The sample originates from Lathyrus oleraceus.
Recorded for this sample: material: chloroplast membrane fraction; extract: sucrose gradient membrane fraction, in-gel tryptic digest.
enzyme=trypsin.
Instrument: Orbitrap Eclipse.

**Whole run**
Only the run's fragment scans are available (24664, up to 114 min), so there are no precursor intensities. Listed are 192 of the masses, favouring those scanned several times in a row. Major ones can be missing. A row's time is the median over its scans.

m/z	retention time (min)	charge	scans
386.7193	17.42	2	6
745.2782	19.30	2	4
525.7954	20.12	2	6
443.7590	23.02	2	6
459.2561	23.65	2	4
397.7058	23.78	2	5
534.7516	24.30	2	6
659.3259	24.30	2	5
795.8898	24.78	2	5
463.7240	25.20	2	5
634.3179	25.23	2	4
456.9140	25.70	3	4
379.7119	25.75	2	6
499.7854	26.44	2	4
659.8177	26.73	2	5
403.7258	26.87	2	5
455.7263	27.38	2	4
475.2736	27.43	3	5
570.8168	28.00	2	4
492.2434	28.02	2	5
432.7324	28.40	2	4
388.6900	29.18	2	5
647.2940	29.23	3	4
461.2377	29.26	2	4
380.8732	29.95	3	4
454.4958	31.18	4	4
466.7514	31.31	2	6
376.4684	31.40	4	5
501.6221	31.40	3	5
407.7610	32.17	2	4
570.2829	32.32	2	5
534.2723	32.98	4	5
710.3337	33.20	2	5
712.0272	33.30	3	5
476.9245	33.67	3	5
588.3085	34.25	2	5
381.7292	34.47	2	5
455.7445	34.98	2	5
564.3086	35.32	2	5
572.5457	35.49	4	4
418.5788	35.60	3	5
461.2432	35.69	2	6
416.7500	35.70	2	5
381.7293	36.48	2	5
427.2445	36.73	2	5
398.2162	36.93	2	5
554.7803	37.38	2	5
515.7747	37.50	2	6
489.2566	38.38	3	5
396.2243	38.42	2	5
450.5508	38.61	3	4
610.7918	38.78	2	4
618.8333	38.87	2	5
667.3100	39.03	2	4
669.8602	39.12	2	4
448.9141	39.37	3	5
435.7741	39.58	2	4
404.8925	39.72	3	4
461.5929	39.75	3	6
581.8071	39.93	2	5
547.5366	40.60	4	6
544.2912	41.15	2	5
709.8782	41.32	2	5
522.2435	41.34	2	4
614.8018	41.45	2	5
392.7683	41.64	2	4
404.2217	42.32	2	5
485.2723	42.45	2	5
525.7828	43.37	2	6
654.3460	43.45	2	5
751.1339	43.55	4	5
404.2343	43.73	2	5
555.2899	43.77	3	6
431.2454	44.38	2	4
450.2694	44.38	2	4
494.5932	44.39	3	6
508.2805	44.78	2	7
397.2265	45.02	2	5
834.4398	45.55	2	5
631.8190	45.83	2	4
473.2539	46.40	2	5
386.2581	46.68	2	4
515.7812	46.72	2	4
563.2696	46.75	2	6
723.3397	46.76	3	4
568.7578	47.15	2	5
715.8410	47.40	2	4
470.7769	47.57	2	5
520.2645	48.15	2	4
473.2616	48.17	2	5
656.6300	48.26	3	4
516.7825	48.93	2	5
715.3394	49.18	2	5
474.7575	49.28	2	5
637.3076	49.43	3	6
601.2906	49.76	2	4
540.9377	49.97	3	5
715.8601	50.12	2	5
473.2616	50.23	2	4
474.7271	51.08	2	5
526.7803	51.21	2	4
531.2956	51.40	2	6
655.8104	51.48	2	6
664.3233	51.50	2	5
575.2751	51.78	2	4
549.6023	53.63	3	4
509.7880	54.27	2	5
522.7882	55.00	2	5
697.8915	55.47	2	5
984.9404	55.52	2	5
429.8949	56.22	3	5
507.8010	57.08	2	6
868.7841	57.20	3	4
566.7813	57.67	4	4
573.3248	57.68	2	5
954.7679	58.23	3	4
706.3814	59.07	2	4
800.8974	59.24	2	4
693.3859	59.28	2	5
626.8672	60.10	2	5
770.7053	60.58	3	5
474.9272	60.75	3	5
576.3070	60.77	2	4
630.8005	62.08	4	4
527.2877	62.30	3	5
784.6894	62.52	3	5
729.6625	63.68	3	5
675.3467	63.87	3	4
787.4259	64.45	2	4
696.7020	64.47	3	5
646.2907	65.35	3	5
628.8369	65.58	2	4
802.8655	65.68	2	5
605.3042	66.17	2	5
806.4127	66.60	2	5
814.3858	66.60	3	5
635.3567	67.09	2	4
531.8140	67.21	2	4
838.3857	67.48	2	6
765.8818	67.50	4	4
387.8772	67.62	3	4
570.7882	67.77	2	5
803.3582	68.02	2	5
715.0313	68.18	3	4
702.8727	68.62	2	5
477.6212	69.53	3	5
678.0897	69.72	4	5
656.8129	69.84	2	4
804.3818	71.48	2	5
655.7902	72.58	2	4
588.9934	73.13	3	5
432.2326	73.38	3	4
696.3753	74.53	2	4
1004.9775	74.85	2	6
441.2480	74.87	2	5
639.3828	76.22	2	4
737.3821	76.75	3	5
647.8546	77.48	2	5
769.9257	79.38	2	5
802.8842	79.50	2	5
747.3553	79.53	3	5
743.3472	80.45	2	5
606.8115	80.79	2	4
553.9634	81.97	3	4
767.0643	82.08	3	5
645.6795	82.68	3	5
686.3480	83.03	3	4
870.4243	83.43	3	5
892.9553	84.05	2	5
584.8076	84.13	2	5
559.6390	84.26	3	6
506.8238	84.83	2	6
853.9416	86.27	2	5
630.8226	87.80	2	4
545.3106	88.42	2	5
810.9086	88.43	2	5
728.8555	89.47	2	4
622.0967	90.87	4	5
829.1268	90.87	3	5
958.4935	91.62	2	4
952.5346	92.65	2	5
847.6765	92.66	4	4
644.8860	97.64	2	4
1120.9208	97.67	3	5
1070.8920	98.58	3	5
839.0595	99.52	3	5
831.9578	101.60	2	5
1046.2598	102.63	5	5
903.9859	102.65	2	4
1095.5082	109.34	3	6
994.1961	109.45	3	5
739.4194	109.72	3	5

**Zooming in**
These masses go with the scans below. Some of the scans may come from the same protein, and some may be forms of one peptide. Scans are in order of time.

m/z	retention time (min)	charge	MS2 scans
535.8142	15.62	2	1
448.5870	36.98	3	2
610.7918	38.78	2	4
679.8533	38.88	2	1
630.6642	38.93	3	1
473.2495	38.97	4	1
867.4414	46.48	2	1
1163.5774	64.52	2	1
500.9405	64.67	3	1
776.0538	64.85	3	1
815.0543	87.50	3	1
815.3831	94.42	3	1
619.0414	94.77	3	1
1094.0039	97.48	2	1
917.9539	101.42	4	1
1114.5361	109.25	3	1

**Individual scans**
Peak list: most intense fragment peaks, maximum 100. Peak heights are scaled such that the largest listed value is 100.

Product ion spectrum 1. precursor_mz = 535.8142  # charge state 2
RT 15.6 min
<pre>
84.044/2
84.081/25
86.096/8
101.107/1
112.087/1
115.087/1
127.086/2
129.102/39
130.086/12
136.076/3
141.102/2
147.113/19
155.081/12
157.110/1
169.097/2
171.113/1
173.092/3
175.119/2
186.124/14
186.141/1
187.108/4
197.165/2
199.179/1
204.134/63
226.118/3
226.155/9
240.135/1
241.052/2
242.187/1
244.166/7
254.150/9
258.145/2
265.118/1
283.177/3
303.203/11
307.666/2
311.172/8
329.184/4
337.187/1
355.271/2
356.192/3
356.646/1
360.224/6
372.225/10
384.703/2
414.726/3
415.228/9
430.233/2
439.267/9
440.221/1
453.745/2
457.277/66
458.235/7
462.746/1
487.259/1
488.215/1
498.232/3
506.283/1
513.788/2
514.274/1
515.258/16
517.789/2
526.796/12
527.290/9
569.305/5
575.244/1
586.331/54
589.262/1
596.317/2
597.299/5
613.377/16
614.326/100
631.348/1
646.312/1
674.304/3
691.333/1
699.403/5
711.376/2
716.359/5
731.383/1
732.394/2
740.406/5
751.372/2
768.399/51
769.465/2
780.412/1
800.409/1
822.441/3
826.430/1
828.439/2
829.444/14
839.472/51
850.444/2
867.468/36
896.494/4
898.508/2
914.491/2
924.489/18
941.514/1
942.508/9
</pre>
First choice: KLIGATDPQK - 0.90
Interpreted peaks: 84.044 (Q-NH3 immonium) | 84.081 (K-NH3 immonium) | 86.096 (L/I immonium) | 101.107 (a1) | 129.102 (y1-H2O) | 130.086 (y1-NH3) | 147.113 (y1) | 242.187 (b2) | 258.145 (y2-NH3) | 355.271 (b3) | 372.225 (y3) | 415.228 (y8++) | 487.259 (y4) | 699.403 (b7) | 716.359 (y7) | 829.444 (y8)
Further peaks fit a co-eluting peptide: RATEGVPGVGK, 2+, precursor 535.80. Ions: 204.134 (y2) | 303.203 (y3) | 360.224 (y4) | 457.277 (y5) | 458.235 (b4) | 515.258 (b5) | 614.326 (b6) | 711.376 (b7) | 768.399 (b8) | 867.468 (b9) | 914.491 (y10) | 924.489 (b10)

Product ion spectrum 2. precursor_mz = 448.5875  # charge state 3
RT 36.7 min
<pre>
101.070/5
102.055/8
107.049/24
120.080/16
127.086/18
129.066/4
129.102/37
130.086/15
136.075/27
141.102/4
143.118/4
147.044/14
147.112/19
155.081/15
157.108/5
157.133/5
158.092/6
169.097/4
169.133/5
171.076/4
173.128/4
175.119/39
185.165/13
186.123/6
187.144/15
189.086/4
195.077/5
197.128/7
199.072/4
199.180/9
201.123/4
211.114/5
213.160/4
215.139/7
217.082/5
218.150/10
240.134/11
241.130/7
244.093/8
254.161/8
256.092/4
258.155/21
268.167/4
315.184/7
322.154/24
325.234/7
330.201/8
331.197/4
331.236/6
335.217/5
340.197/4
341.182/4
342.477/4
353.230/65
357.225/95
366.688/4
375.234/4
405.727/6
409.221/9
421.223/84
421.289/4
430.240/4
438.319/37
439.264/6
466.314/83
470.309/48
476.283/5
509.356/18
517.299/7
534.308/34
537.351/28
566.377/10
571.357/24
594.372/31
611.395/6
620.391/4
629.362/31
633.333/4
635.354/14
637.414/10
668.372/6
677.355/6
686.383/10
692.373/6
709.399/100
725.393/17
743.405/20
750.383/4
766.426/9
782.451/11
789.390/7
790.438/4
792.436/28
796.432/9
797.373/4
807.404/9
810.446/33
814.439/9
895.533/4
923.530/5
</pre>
First choice: RPVIAGDTLVM(+15.99)R - 0.99
Interpreted peaks: 101.070 (int AG-CO) | 129.066 (int AG) | 157.108 (y1-H2O) | 158.092 (y1-NH3) | 169.133 (int PV-CO) | 175.119 (y1) | 185.165 (int VI-CO) | 187.144 (int TL-CO) | 189.086 (int DT-CO) | 197.128 (int PV) | 199.072 (int DT-H2O) | 211.114 (y3++) | 213.160 (int VI) | 215.139 (int TL) | 217.082 (int DT) | 244.093 (int AGD) | 254.161 (b2) | 258.155 (y2-CH4SO) | 322.154 (y2) | 325.234 (a3) | 335.217 (b3-H2O) | 353.230 (b3) | 357.225 (y3-CH4SO) | 366.688 (y6-H2O++) | 405.727 (b8++) | 421.223 (y3) | 438.319 (a4) | 466.314 (b4) | 470.309 (y4-CH4SO) | 509.356 (a5) | 534.308 (y4) | 537.351 (b5) | 566.377 (a6) | 571.357 (y5-CH4SO) | 594.372 (b6) | 635.354 (y5) | 686.383 (y6-CH4SO) | 692.373 (b7-NH3) | 709.399 (b7) | 743.405 (y7-CH4SO) | 750.383 (y6) | 782.451 (a8) | 789.390 (y7-H2O) | 792.436 (b8-H2O) | 807.404 (y7) | 810.446 (b8) | 814.439 (y8-CH4SO) | 895.533 (a9) | 923.530 (b9)

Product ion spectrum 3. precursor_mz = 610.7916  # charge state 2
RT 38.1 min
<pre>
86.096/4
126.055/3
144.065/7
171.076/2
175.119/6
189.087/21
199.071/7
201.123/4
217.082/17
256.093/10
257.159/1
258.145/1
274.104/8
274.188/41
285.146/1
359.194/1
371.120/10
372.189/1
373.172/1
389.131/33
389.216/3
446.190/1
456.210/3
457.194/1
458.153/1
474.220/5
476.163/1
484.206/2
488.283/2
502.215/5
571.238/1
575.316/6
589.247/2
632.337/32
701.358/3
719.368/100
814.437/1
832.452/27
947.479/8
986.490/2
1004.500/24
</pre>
First choice: DTGDISGSVDVR - 0.99
Interpreted peaks: 86.096 (L/I immonium) | 175.119 (y1) | 189.087 (a2) | 199.071 (b2-H2O) | 201.123 (int IS) | 217.082 (b2) | 256.093 (b3-H2O) | 257.159 (y2-NH3) | 258.145 (int ISG) | 274.104 (b3) | 274.188 (y2) | 371.120 (b4-H2O) | 372.189 (y3-NH3) | 373.172 (int GDIS) | 389.131 (b4) | 389.216 (y3) | 474.220 (a5) | 484.206 (b5-H2O) | 488.283 (y4) | 502.215 (b5) | 571.238 (b6-H2O) | 575.316 (y5) | 589.247 (b6) | 632.337 (y6) | 701.358 (y7-H2O) | 719.368 (y7) | 814.437 (y8-H2O) | 832.452 (y8) | 947.479 (y9) | 986.490 (y10-H2O) | 1004.500 (y10)

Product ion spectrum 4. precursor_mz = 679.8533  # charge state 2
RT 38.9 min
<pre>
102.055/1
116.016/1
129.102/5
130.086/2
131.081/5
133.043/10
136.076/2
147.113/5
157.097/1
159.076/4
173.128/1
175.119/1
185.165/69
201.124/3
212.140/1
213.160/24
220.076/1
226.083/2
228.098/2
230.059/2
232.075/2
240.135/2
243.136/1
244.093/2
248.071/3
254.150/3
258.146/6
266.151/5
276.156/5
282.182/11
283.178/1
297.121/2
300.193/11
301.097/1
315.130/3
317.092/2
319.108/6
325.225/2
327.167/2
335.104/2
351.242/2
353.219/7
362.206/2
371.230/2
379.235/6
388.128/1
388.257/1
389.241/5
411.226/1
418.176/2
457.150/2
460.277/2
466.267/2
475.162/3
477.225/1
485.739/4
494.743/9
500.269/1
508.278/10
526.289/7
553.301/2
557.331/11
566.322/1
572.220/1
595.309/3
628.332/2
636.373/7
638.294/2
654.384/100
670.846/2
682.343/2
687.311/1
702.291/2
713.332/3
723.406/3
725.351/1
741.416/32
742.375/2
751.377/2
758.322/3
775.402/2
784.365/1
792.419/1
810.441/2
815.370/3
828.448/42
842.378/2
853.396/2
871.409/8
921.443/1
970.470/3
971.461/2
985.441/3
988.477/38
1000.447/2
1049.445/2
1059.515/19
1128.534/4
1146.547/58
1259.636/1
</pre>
First choice: VISAC(+57.02)SSPPALEK - 0.99
Interpreted peaks: 102.055 (E immonium) | 129.102 (y1-H2O) | 130.086 (y1-NH3) | 131.081 (int SA-CO) | 133.043 (C(cam) immonium) | 147.113 (y1) | 159.076 (int SA) | 173.128 (int IS-CO) | 185.165 (a2) | 201.124 (int IS) | 213.160 (b2) | 220.076 (int C(+57.02)S-CO) | 230.059 (int C(+57.02)S-H2O) | 232.075 (int AC(+57.02)) | 243.136 (int LE) | 248.071 (int C(+57.02)S) | 258.146 (y2-H2O) | 266.151 (int PPA) | 276.156 (y2) | 282.182 (b3-H2O) | 300.193 (b3) | 301.097 (int SAC(+57.02)-H2O) | 317.092 (int C(+57.02)SS-H2O) | 319.108 (int SAC(+57.02)) | 335.104 (int C(+57.02)SS) | 353.219 (b4-H2O) | 362.206 (y7-H2O++) | 371.230 (b4) | 379.235 (int PPAL) | 389.241 (y3) | 411.226 (int PALE) | 460.277 (y4) | 485.739 (y9-H2O++) | 494.743 (y9++) | 508.278 (int PPALE) | 557.331 (y5) | 636.373 (y6-H2O) | 654.384 (y6) | 670.846 (precursor-H2O++) | 687.311 (b7-H2O) | 723.406 (y7-H2O) | 741.416 (y7) | 784.365 (b8-H2O) | 810.441 (y8-H2O) | 828.448 (y8) | 970.470 (b10) | 971.461 (y9-NH3) | 988.477 (y9) | 1059.515 (y10) | 1128.534 (y11-H2O) | 1146.547 (y11) | 1259.636 (y12)

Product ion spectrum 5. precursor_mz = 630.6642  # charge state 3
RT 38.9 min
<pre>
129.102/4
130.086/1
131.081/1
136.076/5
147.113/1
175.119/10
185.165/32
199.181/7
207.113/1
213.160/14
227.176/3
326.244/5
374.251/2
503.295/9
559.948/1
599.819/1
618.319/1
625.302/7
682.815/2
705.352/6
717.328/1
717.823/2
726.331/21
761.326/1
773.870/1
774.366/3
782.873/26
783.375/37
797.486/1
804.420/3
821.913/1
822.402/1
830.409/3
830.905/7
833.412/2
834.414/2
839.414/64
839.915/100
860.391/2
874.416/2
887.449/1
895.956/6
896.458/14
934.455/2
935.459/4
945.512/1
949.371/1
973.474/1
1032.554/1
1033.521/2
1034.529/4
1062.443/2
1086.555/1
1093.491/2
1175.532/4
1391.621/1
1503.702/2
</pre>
First choice: VILLSDRC(+57.02)EVSDEAKR - 0.99
Interpreted peaks: 175.119 (y1) | 185.165 (a2) | 199.181 (int IL-CO) | 213.160 (b2) | 227.176 (int IL) | 326.244 (b3) | 374.251 (y3) | 503.295 (y4) | 559.948 (y14+++) | 618.319 (y5) | 625.302 (y10++) | 682.815 (y11++) | 705.352 (y6) | 717.328 (y12-H2O++) | 717.823 (y12-NH3++) | 726.331 (y12++) | 773.870 (y13-H2O++) | 774.366 (y13-NH3++) | 782.873 (y13++) | 783.375 (y13++ iso1) | 797.486 (b7) | 804.420 (y7) | 830.409 (y14-H2O++) | 830.905 (y14-NH3++) | 839.414 (y14++) | 839.915 (y14++ iso1) | 887.449 (y15-NH3++) | 895.956 (y15++) | 1086.555 (b9) | 1093.491 (y9)

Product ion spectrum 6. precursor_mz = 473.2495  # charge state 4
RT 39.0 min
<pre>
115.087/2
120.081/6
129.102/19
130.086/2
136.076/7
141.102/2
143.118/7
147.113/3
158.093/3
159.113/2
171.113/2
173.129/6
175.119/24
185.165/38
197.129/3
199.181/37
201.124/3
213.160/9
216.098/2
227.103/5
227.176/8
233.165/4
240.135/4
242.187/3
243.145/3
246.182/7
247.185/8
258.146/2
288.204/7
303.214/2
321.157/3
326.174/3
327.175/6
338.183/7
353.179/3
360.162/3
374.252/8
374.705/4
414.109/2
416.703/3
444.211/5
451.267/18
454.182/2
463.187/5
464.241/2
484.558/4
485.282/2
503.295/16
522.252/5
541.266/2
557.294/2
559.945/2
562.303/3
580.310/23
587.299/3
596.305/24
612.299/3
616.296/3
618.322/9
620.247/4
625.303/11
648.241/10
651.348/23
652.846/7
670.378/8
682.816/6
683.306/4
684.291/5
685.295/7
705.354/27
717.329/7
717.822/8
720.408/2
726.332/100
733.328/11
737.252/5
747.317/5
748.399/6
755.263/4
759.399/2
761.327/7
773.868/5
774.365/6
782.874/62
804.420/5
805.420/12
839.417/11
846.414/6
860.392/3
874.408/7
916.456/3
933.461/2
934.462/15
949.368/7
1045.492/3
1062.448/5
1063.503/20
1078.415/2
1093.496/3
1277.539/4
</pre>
The same neutral mass as scan 5, in a different charge state and at about the same time. The peaks in common include that scan's y7, y9, y10++, y11++, y12++, y13++, y14++ and y14+++.
First choice: VILLSDRC(+57.02)EVSDEAKR - 0.99
Interpreted peaks: 158.093 (y1-NH3) | 173.129 (int LS-CO) | 175.119 (y1) | 185.165 (a2) | 201.124 (int LS) | 213.160 (b2) | 243.145 (y4-H2O++) | 303.214 (y2) | 353.179 (y6++) | 374.252 (y3) | 444.211 (int DEAK) | 484.558 (y12+++) | 485.282 (y4-H2O) | 503.295 (y4) | 522.252 (y13+++) | 559.945 (y14+++) | 616.296 (y10-H2O++) | 618.322 (y5) | 625.303 (y10++) | 682.816 (y11++) | 705.354 (y6) | 717.329 (y12-H2O++) | 717.822 (y12-NH3++) | 726.332 (y12++) | 773.868 (y13-H2O++) | 774.365 (y13-NH3++) | 782.874 (y13++) | 804.420 (y7) | 839.417 (y14++) | 933.461 (y8) | 1093.496 (y9)
Further peaks fit a co-eluting peptide: IIKEEGPAELYR, 3+, precursor 473.26. Ions: 227.176 (b2) | 338.183 (y2) | 451.267 (y3) | 580.310 (y4) | 651.348 (y5) | 670.378 (b6) | 748.399 (y6) | 805.420 (y7) | 934.462 (y8) | 1063.503 (y9)

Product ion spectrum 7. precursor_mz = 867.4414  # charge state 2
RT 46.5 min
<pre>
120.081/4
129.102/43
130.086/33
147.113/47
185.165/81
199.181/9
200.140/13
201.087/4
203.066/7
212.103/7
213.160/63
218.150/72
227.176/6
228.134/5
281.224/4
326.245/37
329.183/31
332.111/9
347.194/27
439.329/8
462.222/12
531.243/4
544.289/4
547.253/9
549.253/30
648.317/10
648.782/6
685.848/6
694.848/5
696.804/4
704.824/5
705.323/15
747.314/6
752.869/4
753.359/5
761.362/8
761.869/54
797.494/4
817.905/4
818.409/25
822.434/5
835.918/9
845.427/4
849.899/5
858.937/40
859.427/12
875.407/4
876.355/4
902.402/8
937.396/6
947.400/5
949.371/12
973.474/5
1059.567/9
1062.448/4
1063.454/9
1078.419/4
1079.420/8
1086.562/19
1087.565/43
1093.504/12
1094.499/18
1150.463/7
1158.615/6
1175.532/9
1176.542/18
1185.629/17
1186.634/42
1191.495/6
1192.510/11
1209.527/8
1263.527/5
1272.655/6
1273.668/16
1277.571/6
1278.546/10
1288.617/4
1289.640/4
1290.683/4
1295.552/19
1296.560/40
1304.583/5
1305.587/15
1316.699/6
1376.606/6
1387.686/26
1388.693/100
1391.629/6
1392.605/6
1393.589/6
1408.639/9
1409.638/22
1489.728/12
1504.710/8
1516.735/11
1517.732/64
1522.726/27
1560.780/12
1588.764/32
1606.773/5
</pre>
Against scan 6, the neutral mass is about 156.10 Da lighter. Shared peaks include scan 6's b2. Shifted by that mass: that scan's y2 to 147.113 (y1 here), y3 to 218.150 (y2 here), y4 to 347.194 (y3 here), y5 to 462.222 (y4 here), y6 to 549.253 (y5 here).
First choice: VILLSDRC(+57.02)EVSDEAK - 0.99
Interpreted peaks: 129.102 (y1-H2O) | 130.086 (y1-NH3) | 147.113 (y1) | 185.165 (a2) | 199.181 (int IL-CO) | 200.140 (y2-H2O) | 201.087 (int EA) | 203.066 (int SD) | 213.160 (b2) | 218.150 (y2) | 227.176 (int IL) | 326.245 (b3) | 329.183 (y3-H2O) | 332.111 (int SDE) | 347.194 (y3) | 439.329 (b4) | 462.222 (y4) | 531.243 (y5-H2O) | 547.253 (y9++) | 549.253 (y5) | 648.317 (y6) | 704.824 (y12++) | 761.362 (y13++) | 797.494 (b7) | 817.905 (y14++) | 858.937 (precursor-NH3++) | 937.396 (y8) | 1086.562 (b9) | 1093.504 (y9) | 1185.629 (b10) | 1191.495 (y10-NH3) | 1272.655 (b11) | 1295.552 (y11) | 1387.686 (b12) | 1408.639 (y12) | 1504.710 (y13-NH3) | 1516.735 (b13)

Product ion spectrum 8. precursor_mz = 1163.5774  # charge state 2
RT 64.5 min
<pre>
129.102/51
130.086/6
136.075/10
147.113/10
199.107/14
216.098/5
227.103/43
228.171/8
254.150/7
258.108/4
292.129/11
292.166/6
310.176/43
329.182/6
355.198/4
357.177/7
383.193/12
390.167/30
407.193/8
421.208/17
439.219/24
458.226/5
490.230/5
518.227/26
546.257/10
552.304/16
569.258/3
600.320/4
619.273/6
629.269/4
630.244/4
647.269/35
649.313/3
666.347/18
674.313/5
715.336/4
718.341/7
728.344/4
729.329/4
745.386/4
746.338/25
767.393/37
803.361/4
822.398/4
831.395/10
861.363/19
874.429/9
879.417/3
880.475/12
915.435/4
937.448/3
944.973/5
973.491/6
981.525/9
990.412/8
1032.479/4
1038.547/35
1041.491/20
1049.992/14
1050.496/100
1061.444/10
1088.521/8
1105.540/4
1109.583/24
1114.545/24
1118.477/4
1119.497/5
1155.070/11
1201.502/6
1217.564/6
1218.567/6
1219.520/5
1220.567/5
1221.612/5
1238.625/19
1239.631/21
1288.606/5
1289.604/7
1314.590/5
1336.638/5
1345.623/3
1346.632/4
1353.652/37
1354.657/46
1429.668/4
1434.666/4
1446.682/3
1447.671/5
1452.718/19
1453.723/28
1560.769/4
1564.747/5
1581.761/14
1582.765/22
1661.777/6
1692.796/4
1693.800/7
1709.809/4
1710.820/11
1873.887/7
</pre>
First choice: VKPEYQEVDEAGTITNIEYK - 0.99
Interpreted peaks: 129.102 (y1-H2O) | 130.086 (y1-NH3) | 136.075 (Y immonium) | 147.113 (y1) | 199.107 (int PE-CO) | 216.098 (int TN) | 227.103 (int PE) | 228.171 (b2) | 258.108 (int QE) | 292.129 (int YQ) | 292.166 (y2-H2O) | 310.176 (y2) | 329.182 (int ITN) | 355.198 (int KPE) | 357.177 (int QEV) | 390.167 (int PEY) | 421.208 (y3-H2O) | 439.219 (y3) | 458.226 (int TNIE) | 518.227 (int PEYQ) | 552.304 (y4) | 647.269 (int PEYQE) | 649.313 (y5-NH3) | 666.347 (y5) | 745.386 (b6) | 746.338 (int PEYQEV) | 767.393 (y6) | 822.398 (b15-NH3++) | 874.429 (b7) | 879.417 (b16-NH3++) | 880.475 (y7) | 973.491 (b8) | 981.525 (y8) | 1038.547 (y9) | 1049.992 (y18++) | 1088.521 (b9) | 1109.583 (y10) | 1155.070 (precursor-NH3++) | 1217.564 (b10) | 1218.567 (b10 iso1) | 1238.625 (y11) | 1239.631 (y11 iso1) | 1288.606 (b11) | 1289.604 (b11 iso1) | 1345.623 (b12) | 1346.632 (b12 iso1) | 1353.652 (y12) | 1354.657 (y12 iso1) | 1446.682 (b13) | 1452.718 (y13) | 1453.723 (y13 iso1) | 1564.747 (y14-NH3) | 1581.761 (y14) | 1582.765 (y14 iso1) | 1692.796 (y15-NH3) | 1693.800 (y15-NH3 iso1) | 1709.809 (y15)

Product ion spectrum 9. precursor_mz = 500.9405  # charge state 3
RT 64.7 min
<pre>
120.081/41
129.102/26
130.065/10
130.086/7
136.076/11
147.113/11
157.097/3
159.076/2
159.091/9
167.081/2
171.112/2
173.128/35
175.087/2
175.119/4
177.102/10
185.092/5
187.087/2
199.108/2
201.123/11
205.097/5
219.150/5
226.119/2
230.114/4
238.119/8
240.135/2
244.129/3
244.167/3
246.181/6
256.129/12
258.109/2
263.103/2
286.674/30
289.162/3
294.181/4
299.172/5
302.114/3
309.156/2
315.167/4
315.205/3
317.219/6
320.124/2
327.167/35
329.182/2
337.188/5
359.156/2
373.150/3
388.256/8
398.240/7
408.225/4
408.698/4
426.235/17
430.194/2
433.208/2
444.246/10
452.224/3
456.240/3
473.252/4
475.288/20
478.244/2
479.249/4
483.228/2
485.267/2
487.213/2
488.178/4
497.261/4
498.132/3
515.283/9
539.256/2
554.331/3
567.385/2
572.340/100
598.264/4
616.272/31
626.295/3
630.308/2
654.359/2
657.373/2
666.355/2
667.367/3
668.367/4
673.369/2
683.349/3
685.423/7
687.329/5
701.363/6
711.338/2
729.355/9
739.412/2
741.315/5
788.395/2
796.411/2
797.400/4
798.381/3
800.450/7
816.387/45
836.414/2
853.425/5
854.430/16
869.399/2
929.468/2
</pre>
First choice: SIKDAWDLPSAAVK - 0.99
Interpreted peaks: 129.102 (y1-H2O) | 130.086 (y1-NH3) | 147.113 (y1) | 157.097 (int PS-CO) | 159.076 (int SA) | 159.091 (W immonium) | 167.081 (int PS-H2O) | 171.112 (int AV) | 173.128 (a2) | 185.092 (int PS) | 201.123 (b2) | 230.114 (int SAA) | 238.119 (int PSA-H2O) | 244.129 (int KD) | 246.181 (y2) | 256.129 (int PSA) | 286.674 (y6++) | 302.114 (int WD) | 315.167 (int KDA) | 317.219 (y3) | 327.167 (int PSAA) | 329.182 (int SAAV) | 373.150 (int DAW) | 388.256 (y4) | 408.698 (b7++) | 426.235 (b4-H2O) | 444.246 (b4) | 475.288 (y5) | 488.178 (int DAWD) | 515.283 (b5) | 554.331 (y6-H2O) | 572.340 (y6) | 673.369 (a6) | 683.349 (b6-H2O) | 685.423 (y7) | 701.363 (b6) | 788.395 (a7) | 798.381 (b7-H2O) | 800.450 (y8) | 816.387 (b7) | 929.468 (b8)

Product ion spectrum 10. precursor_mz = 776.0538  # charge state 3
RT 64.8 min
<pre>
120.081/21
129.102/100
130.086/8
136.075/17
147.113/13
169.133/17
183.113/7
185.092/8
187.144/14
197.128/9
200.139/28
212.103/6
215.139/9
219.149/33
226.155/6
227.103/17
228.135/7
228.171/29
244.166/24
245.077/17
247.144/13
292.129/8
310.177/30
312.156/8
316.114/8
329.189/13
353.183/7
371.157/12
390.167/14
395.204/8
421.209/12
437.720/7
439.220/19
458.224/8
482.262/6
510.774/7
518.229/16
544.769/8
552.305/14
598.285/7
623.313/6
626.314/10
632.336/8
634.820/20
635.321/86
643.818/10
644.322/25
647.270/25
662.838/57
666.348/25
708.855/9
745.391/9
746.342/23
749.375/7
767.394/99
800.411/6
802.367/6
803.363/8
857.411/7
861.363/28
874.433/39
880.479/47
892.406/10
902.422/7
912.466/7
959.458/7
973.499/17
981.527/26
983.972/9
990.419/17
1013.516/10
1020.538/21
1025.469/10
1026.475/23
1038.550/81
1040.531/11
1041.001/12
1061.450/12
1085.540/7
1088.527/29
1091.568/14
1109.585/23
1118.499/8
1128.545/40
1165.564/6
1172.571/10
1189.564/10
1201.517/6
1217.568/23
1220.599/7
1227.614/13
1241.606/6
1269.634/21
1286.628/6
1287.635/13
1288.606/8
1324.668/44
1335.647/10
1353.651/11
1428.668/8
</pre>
Same neutral mass as scan 8, in a different charge state and at about the same time. The peaks in common include scan 8's y4, y5, y6, y7, y8, y9, y10 and y12.
First choice: VKPEYQEVDEAGTITNIEYK - 0.99
Interpreted peaks: 129.102 (y1-H2O) | 130.086 (y1-NH3) | 136.075 (Y immonium) | 147.113 (y1) | 228.171 (b2) | 310.177 (y2) | 316.114 (int DEA) | 390.167 (int PEY) | 421.209 (y3-H2O) | 437.720 (b7++) | 439.220 (y3) | 458.224 (int TNIE) | 482.262 (y8-H2O++) | 510.774 (y9-H2O++) | 518.229 (int PEYQ) | 544.769 (b9++) | 552.305 (y4) | 647.270 (int PEYQE) | 666.348 (y5) | 745.391 (b6) | 746.342 (int PEYQEV) | 767.394 (y6) | 857.411 (b7-NH3) | 874.433 (b7) | 880.479 (y7) | 973.499 (b8) | 981.527 (y8) | 1020.538 (y9-H2O) | 1038.550 (y9) | 1041.001 (y18-H2O++) | 1088.527 (b9) | 1091.568 (y10-H2O) | 1109.585 (y10) | 1217.568 (b10) | 1288.606 (b11) | 1335.647 (y12-H2O) | 1353.651 (y12) | 1428.668 (b13-H2O)

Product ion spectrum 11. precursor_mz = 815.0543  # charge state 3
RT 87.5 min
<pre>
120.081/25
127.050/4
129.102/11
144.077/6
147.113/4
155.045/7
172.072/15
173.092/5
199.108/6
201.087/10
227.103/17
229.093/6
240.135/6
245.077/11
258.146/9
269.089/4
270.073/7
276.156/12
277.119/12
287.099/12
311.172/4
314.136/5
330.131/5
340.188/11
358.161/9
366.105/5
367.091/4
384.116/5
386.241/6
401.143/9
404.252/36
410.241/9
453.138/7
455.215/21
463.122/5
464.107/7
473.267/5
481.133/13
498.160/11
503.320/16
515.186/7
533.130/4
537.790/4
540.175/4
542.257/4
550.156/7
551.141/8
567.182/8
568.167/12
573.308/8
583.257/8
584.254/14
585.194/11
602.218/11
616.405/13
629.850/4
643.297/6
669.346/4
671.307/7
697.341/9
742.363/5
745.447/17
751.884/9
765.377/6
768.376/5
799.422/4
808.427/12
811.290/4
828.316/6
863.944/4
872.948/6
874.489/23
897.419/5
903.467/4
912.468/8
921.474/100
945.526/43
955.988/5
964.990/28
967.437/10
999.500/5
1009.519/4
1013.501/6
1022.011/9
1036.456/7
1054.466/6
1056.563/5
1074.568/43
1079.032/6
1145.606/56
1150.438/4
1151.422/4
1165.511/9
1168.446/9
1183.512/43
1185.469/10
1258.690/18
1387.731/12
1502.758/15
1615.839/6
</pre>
First choice: NGDNNSPELDELAEAEELVKEK - 0.99
Interpreted peaks: 129.102 (y1-H2O) | 144.077 (a2) | 147.113 (y1) | 155.045 (b2-NH3) | 172.072 (b2) | 173.092 (int AE-CO) | 199.108 (int PE-CO) | 201.087 (int AE) | 227.103 (int PE) | 229.093 (int NN) | 245.077 (int DE) | 258.146 (y2-H2O) | 269.089 (b3-H2O) | 270.073 (b3-NH3) | 276.156 (y2) | 287.099 (b3) | 314.136 (int SPE) | 330.131 (int EAE) | 340.188 (int PEL) | 358.161 (int ELD) | 384.116 (b4-NH3) | 386.241 (y3-H2O) | 401.143 (b4) | 404.252 (y3) | 455.215 (int PELD) | 473.267 (y8++) | 498.160 (b5-NH3) | 503.320 (y4) | 515.186 (b5) | 537.790 (y9++) | 573.308 (y10++) | 584.254 (int PELDE) | 585.194 (b6-NH3) | 602.218 (b6) | 616.405 (y5) | 629.850 (y11++) | 697.341 (int PELDEL) | 745.447 (y6) | 751.884 (y13++) | 799.422 (y14-H2O++) | 808.427 (y14++) | 811.290 (b8-NH3) | 828.316 (b8) | 863.944 (y15-H2O++) | 872.948 (y15++) | 874.489 (y7) | 912.468 (y16-H2O++) | 921.474 (y16++) | 945.526 (y8) | 955.988 (y17-H2O++) | 964.990 (y17++) | 1013.501 (y18-NH3++) | 1022.011 (y18++) | 1056.563 (y9-H2O) | 1074.568 (y9) | 1079.032 (y19++) | 1145.606 (y10) | 1168.446 (b11-NH3) | 1185.469 (b11) | 1258.690 (y11) | 1387.731 (y12) | 1502.758 (y13) | 1615.839 (y14)

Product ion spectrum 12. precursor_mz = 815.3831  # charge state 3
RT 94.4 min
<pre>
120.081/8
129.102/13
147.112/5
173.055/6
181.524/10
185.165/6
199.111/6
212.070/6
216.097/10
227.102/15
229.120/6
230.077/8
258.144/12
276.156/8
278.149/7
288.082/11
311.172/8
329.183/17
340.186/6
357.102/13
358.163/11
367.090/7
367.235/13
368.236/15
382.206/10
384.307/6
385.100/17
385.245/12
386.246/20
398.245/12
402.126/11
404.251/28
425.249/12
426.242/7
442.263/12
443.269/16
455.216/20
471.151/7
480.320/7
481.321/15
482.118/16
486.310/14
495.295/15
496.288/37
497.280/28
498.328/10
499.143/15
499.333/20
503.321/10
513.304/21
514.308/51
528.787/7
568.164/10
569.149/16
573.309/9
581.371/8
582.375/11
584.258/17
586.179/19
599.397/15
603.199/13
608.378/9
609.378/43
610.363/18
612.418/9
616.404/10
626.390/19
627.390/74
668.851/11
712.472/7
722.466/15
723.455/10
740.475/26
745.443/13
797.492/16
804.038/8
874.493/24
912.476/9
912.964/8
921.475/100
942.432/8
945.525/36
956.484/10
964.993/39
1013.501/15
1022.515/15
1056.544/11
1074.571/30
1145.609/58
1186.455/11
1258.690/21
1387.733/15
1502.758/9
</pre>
Compared with scan 11, the neutral mass is about 0.99 Da heavier. Shared peaks include scan 11's y9, y10, y10++, y11, y12, y13, y16++ and y17++. Shifted by that mass: scan 11's b2 to 173.055, b3 to 288.082, b4 to 402.126, b6 to 603.199, b11 to 1186.455.
First choice: N(+0.98)GDNNSPELDELAEAEELVKEK - 0.95
Interpreted peaks: 129.102 (y1-H2O) | 147.112 (y1) | 173.055 (b2) | 227.102 (int PE) | 229.120 (int LD) | 230.077 (int DN) | 258.144 (y2-H2O) | 276.156 (y2) | 288.082 (b3) | 340.186 (int PEL) | 358.163 (int ELD) | 385.100 (b4-NH3) | 386.246 (y3-H2O) | 402.126 (b4) | 404.251 (y3) | 455.216 (int PELD) | 499.143 (b5-NH3) | 503.321 (y4) | 528.787 (y9-H2O++) | 573.309 (y10++) | 584.258 (int PELDE) | 586.179 (b6-NH3) | 603.199 (b6) | 616.404 (y5) | 745.443 (y6) | 874.493 (y7) | 912.476 (y16-H2O++) | 912.964 (y16-NH3++) | 921.475 (y16++) | 945.525 (y8) | 956.484 (y17-NH3++) | 964.993 (y17++) | 1013.501 (y18-NH3++) | 1056.544 (y9-H2O) | 1074.571 (y9) | 1145.609 (y10) | 1186.455 (b11) | 1258.690 (y11) | 1387.733 (y12) | 1502.758 (y13)

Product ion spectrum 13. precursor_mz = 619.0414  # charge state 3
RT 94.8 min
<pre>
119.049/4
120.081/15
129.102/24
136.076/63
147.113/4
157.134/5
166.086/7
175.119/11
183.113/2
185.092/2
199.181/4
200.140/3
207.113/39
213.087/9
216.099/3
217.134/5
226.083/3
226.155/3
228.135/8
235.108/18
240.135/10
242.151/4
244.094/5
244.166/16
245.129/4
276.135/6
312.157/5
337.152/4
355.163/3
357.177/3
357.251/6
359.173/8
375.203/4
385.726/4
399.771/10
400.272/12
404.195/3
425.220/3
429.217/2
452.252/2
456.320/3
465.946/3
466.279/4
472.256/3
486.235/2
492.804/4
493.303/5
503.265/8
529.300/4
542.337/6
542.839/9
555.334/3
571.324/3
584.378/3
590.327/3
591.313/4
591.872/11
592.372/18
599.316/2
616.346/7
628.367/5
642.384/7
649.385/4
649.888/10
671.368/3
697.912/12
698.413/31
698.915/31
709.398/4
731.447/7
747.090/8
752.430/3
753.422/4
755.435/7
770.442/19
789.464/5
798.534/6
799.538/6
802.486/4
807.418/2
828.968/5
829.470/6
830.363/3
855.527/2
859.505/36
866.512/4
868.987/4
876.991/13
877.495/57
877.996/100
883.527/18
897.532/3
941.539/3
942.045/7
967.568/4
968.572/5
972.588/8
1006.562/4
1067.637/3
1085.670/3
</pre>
First choice: VKTEALQLIGAFQVLPK - 0.99
Interpreted peaks: 120.081 (F immonium) | 129.102 (y1-H2O) | 147.113 (y1) | 226.155 (y2-H2O) | 244.166 (y2) | 357.251 (y3) | 385.726 (b7++) | 456.320 (y4) | 529.300 (b5) | 584.378 (y5) | 642.384 (b6) | 731.447 (y6) | 752.430 (b7-H2O) | 753.422 (b7-NH3) | 755.435 (y14-NH3++) | 770.442 (b7) | 802.486 (y7) | 855.527 (a8) | 859.505 (y8) | 883.527 (b8) | 972.588 (y9) | 1085.670 (y10)

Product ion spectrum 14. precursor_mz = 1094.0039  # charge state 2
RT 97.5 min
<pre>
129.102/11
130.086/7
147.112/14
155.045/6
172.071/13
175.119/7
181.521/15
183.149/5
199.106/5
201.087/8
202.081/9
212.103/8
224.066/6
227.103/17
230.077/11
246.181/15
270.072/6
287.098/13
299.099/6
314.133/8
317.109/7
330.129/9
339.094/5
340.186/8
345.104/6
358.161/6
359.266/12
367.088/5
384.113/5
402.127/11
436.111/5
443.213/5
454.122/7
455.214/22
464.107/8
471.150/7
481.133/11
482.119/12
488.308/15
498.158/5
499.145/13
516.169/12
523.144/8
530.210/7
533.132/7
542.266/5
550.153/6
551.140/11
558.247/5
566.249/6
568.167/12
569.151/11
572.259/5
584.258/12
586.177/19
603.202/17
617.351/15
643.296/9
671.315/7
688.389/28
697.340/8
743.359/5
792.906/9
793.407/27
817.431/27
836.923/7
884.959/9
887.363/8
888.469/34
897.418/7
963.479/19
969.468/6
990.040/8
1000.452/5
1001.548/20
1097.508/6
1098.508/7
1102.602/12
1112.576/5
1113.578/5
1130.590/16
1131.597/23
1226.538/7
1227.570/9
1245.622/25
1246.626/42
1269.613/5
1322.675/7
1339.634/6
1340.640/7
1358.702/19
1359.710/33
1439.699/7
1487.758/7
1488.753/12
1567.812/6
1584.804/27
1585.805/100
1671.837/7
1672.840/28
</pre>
Against scan 12, the neutral mass is about 257.13 Da lighter. The peaks in common include scan 12's b4, b6 and y1. Moved by the same mass: that scan's y4 to 246.181 (y2 here), y5 to 359.266 (y3 here), y6 to 488.308 (y4 here), y7 to 617.351 (y5 here), y8 to 688.389 (y6 here).
First choice: NGDN(+0.98)NSPELDELAEAEELVK - 0.80; or NGDNN(+0.98)SPELDELAEAEELVK - 0.15
The site of the modification is ambiguous.
Interpreted peaks for the leading candidate: 129.102 (y1-H2O) | 130.086 (y1-NH3) | 147.112 (y1) | 155.045 (b2-NH3) | 172.071 (b2) | 246.181 (y2) | 270.072 (b3-NH3) | 287.098 (b3) | 299.099 (int N(+0.98)NS-H2O) | 314.133 (int SPE) | 317.109 (int N(+0.98)NS) | 330.129 (int EAE) | 340.186 (int PEL) | 345.104 (int DN(+0.98)N) | 358.161 (int ELD) | 359.266 (y3) | 384.113 (b4-H2O) | 402.127 (b4) | 443.213 (int ELAE) | 455.214 (int PELD) | 488.308 (y4) | 498.158 (b5-H2O) | 499.145 (b5-NH3) | 516.169 (b5) | 584.258 (int PELDE) | 586.177 (b6-NH3) | 603.202 (b6) | 617.351 (y5) | 688.389 (y6) | 697.340 (int PELDEL) | 792.906 (y14++) | 817.431 (y7) | 888.469 (y8) | 1001.548 (y9) | 1112.576 (y10-H2O) | 1113.578 (y10-NH3) | 1130.590 (y10) | 1245.622 (y11) | 1358.702 (y12) | 1487.758 (y13) | 1488.753 (y13 iso1) | 1584.804 (y14) | 1671.837 (y15)

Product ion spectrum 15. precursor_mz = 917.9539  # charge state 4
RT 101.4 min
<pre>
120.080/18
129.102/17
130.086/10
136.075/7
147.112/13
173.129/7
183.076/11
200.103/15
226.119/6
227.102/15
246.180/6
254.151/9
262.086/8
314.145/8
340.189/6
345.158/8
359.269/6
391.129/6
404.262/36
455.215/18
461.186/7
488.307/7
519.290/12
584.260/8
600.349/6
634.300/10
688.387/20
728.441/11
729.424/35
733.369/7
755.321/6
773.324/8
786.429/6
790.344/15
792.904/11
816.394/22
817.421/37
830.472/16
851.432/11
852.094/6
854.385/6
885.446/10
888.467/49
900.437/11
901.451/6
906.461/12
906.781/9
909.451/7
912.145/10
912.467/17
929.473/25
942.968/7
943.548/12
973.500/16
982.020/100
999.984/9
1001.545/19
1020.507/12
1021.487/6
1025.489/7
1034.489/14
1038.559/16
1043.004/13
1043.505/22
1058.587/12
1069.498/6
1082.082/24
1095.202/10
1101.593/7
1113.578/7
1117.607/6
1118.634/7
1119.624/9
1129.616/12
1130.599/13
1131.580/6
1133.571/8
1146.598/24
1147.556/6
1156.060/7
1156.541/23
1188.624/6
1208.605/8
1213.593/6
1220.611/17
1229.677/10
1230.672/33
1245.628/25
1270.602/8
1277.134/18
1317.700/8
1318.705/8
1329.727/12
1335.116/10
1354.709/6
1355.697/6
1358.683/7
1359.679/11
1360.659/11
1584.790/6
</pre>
Compared with scan 9, the neutral mass is about 2167.99 Da heavier. Recurring here: scan 9's b7, b8, y1 and y2.
First choice: SIKDAWDLPSAAVKN(+0.98)GDNNSPELDELAEAEELVK - 0.75
Interpreted peaks: 129.102 (y1-H2O) | 130.086 (y1-NH3) | 147.112 (y1) | 173.129 (a2) | 246.180 (y2) | 340.189 (int PEL) | 359.269 (y3) | 455.215 (int PELD) | 488.307 (y4) | 584.260 (int PELDE) | 688.387 (y6) | 792.904 (y14++) | 816.394 (b7) | 817.421 (y7) | 885.446 (b17++) | 888.467 (y8) | 929.473 (b8) | 1001.545 (y9) | 1034.489 (b20-NH3++) | 1043.004 (b20++) | 1043.505 (b20++ iso1) | 1113.578 (b10) | 1130.599 (y10) | 1156.060 (b22++) | 1245.628 (y11) | 1354.709 (b13) | 1358.683 (y12) | 1359.679 (y12 iso1) | 1584.790 (y14)

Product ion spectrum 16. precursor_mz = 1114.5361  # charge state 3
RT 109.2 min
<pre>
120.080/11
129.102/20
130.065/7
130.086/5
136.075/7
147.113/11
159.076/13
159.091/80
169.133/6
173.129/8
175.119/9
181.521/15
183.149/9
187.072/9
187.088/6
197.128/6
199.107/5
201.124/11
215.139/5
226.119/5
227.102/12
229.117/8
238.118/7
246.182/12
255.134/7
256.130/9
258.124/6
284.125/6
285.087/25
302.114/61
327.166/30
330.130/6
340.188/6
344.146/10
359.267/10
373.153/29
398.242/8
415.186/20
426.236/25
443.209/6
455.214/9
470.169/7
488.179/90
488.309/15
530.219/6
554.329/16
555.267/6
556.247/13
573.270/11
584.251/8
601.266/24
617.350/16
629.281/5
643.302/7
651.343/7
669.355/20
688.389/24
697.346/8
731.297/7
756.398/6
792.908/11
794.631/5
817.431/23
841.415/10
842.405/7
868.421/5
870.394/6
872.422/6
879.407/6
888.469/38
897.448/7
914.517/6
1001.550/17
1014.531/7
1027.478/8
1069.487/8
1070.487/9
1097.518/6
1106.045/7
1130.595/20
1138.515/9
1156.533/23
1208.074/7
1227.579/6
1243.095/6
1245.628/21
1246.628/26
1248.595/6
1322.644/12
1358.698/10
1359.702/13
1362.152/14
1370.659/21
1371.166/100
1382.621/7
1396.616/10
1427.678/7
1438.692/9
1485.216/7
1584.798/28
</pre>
First choice: DAWDLPSAAVKNGDNNSPELDELAEAEELVK isolated at M+2 - 0.45; or DAWDLPSAAVKN(+0.98)GDNNSPELDELAEAEELVK isolated at M+1 - 0.35; or DAWDLPSAAVKNGDN(+0.98)NSPELDELAEAEELVK isolated at M+1 - 0.10; or DAWDLPSAAVKNGDNN(+0.98)SPELDELAEAEELVK isolated at M+1 - 0.10
Deamidation and a 13C precursor both add about 1 Da.
Interpreted peaks for the leading candidate: 129.102 (y1-H2O) | 130.086 (y1-NH3) | 147.113 (y1) | 159.076 (a2) | 159.091 (W immonium) | 187.072 (b2) | 238.118 (int PSA-H2O) | 246.182 (y2) | 256.130 (int PSA) | 327.166 (int PSAA) | 330.130 (int EAE) | 340.188 (int PEL) | 359.267 (y3) | 373.153 (b3) | 426.236 (int PSAAV) | 455.214 (int PELD) | 470.169 (b4-H2O) | 488.179 (b4) | 488.309 (y4) | 554.329 (int PSAAVK) | 573.270 (a5) | 601.266 (b5) | 617.350 (y5) | 688.389 (y6) | 697.346 (int PELDEL) | 792.908 (y14++) | 817.431 (y7) | 888.469 (y8) | 1001.550 (y9) | 1027.478 (y19-H2O++) | 1130.595 (y10) | 1245.628 (y11) | 1246.628 (y11 iso1) | 1358.698 (y12) | 1359.702 (y12 iso1) | 1584.798 (y14)

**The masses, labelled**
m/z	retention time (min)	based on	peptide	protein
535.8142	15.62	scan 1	KLIGATDPQK	ndpk
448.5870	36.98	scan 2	RPVIAGDTLVM(+15.99)R	3-hydroxyacyl-[acyl-carrier-protein] dehydratase (A0A9D4VLV9)
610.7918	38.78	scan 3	DTGDISGSVDVR	Plastid division regulator MinE (A0A9D5BC48)
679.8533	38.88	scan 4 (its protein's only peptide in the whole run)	VISAC(+57.02)SSPPALEK	uracil phosphoribosyltransferase (A0A9D5A2K4) (rests on one peptide)
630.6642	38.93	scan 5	VILLSDRC(+57.02)EVSDEAKR	Plastid division regulator MinE (A0A9D5BC48)
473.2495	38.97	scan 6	VILLSDRC(+57.02)EVSDEAKR	Plastid division regulator MinE (A0A9D5BC48)
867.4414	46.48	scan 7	VILLSDRC(+57.02)EVSDEAK	Plastid division regulator MinE (A0A9D5BC48)
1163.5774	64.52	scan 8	VKPEYQEVDEAGTITNIEYK	Plastid division regulator MinE (A0A9D5BC48)
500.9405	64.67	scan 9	SIKDAWDLPSAAVK	GDT1 family protein (A0A9D4W3E5)
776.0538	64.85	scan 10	VKPEYQEVDEAGTITNIEYK	Plastid division regulator MinE (A0A9D5BC48)
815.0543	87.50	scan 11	NGDNNSPELDELAEAEELVKEK	GDT1 family protein (A0A9D4W3E5)
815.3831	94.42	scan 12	N(+0.98)GDNNSPELDELAEAEELVKEK	GDT1 family protein (A0A9D4W3E5)
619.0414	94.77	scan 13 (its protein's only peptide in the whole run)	VKTEALQLIGAFQVLPK	Magnesium-dependent phosphatase 1 (A0A9D4VLE2) (rests on one peptide)
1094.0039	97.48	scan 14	NGDN(+0.98)NSPELDELAEAEELVK (site uncertain)	GDT1 family protein (A0A9D4W3E5)
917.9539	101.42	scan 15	SIKDAWDLPSAAVKN(+0.98)GDNNSPELDELAEAEELVK (uncertain)	GDT1 family protein (A0A9D4W3E5), if the peptide is right
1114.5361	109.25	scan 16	DAWDLPSAAVKNGDNNSPELDELAEAEELVK isolated at M+2 (uncertain)	GDT1 family protein (A0A9D4W3E5)

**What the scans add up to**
- Scans 3, 5, 6, 7, 8 and 10: 4 peptides of Plastid division regulator MinE (KIW84_023729, A0A9D5BC48). These scans cover residues 130-145 and 190-221 of its 233 residues.
- Scans 9, 11, 12, 14 and 16: 4 peptides of GDT1 family protein (KIW84_061298, A0A9D4W3E5). These scans cover residues 265-300 of its 395 residues. Scan 15 may belong here too.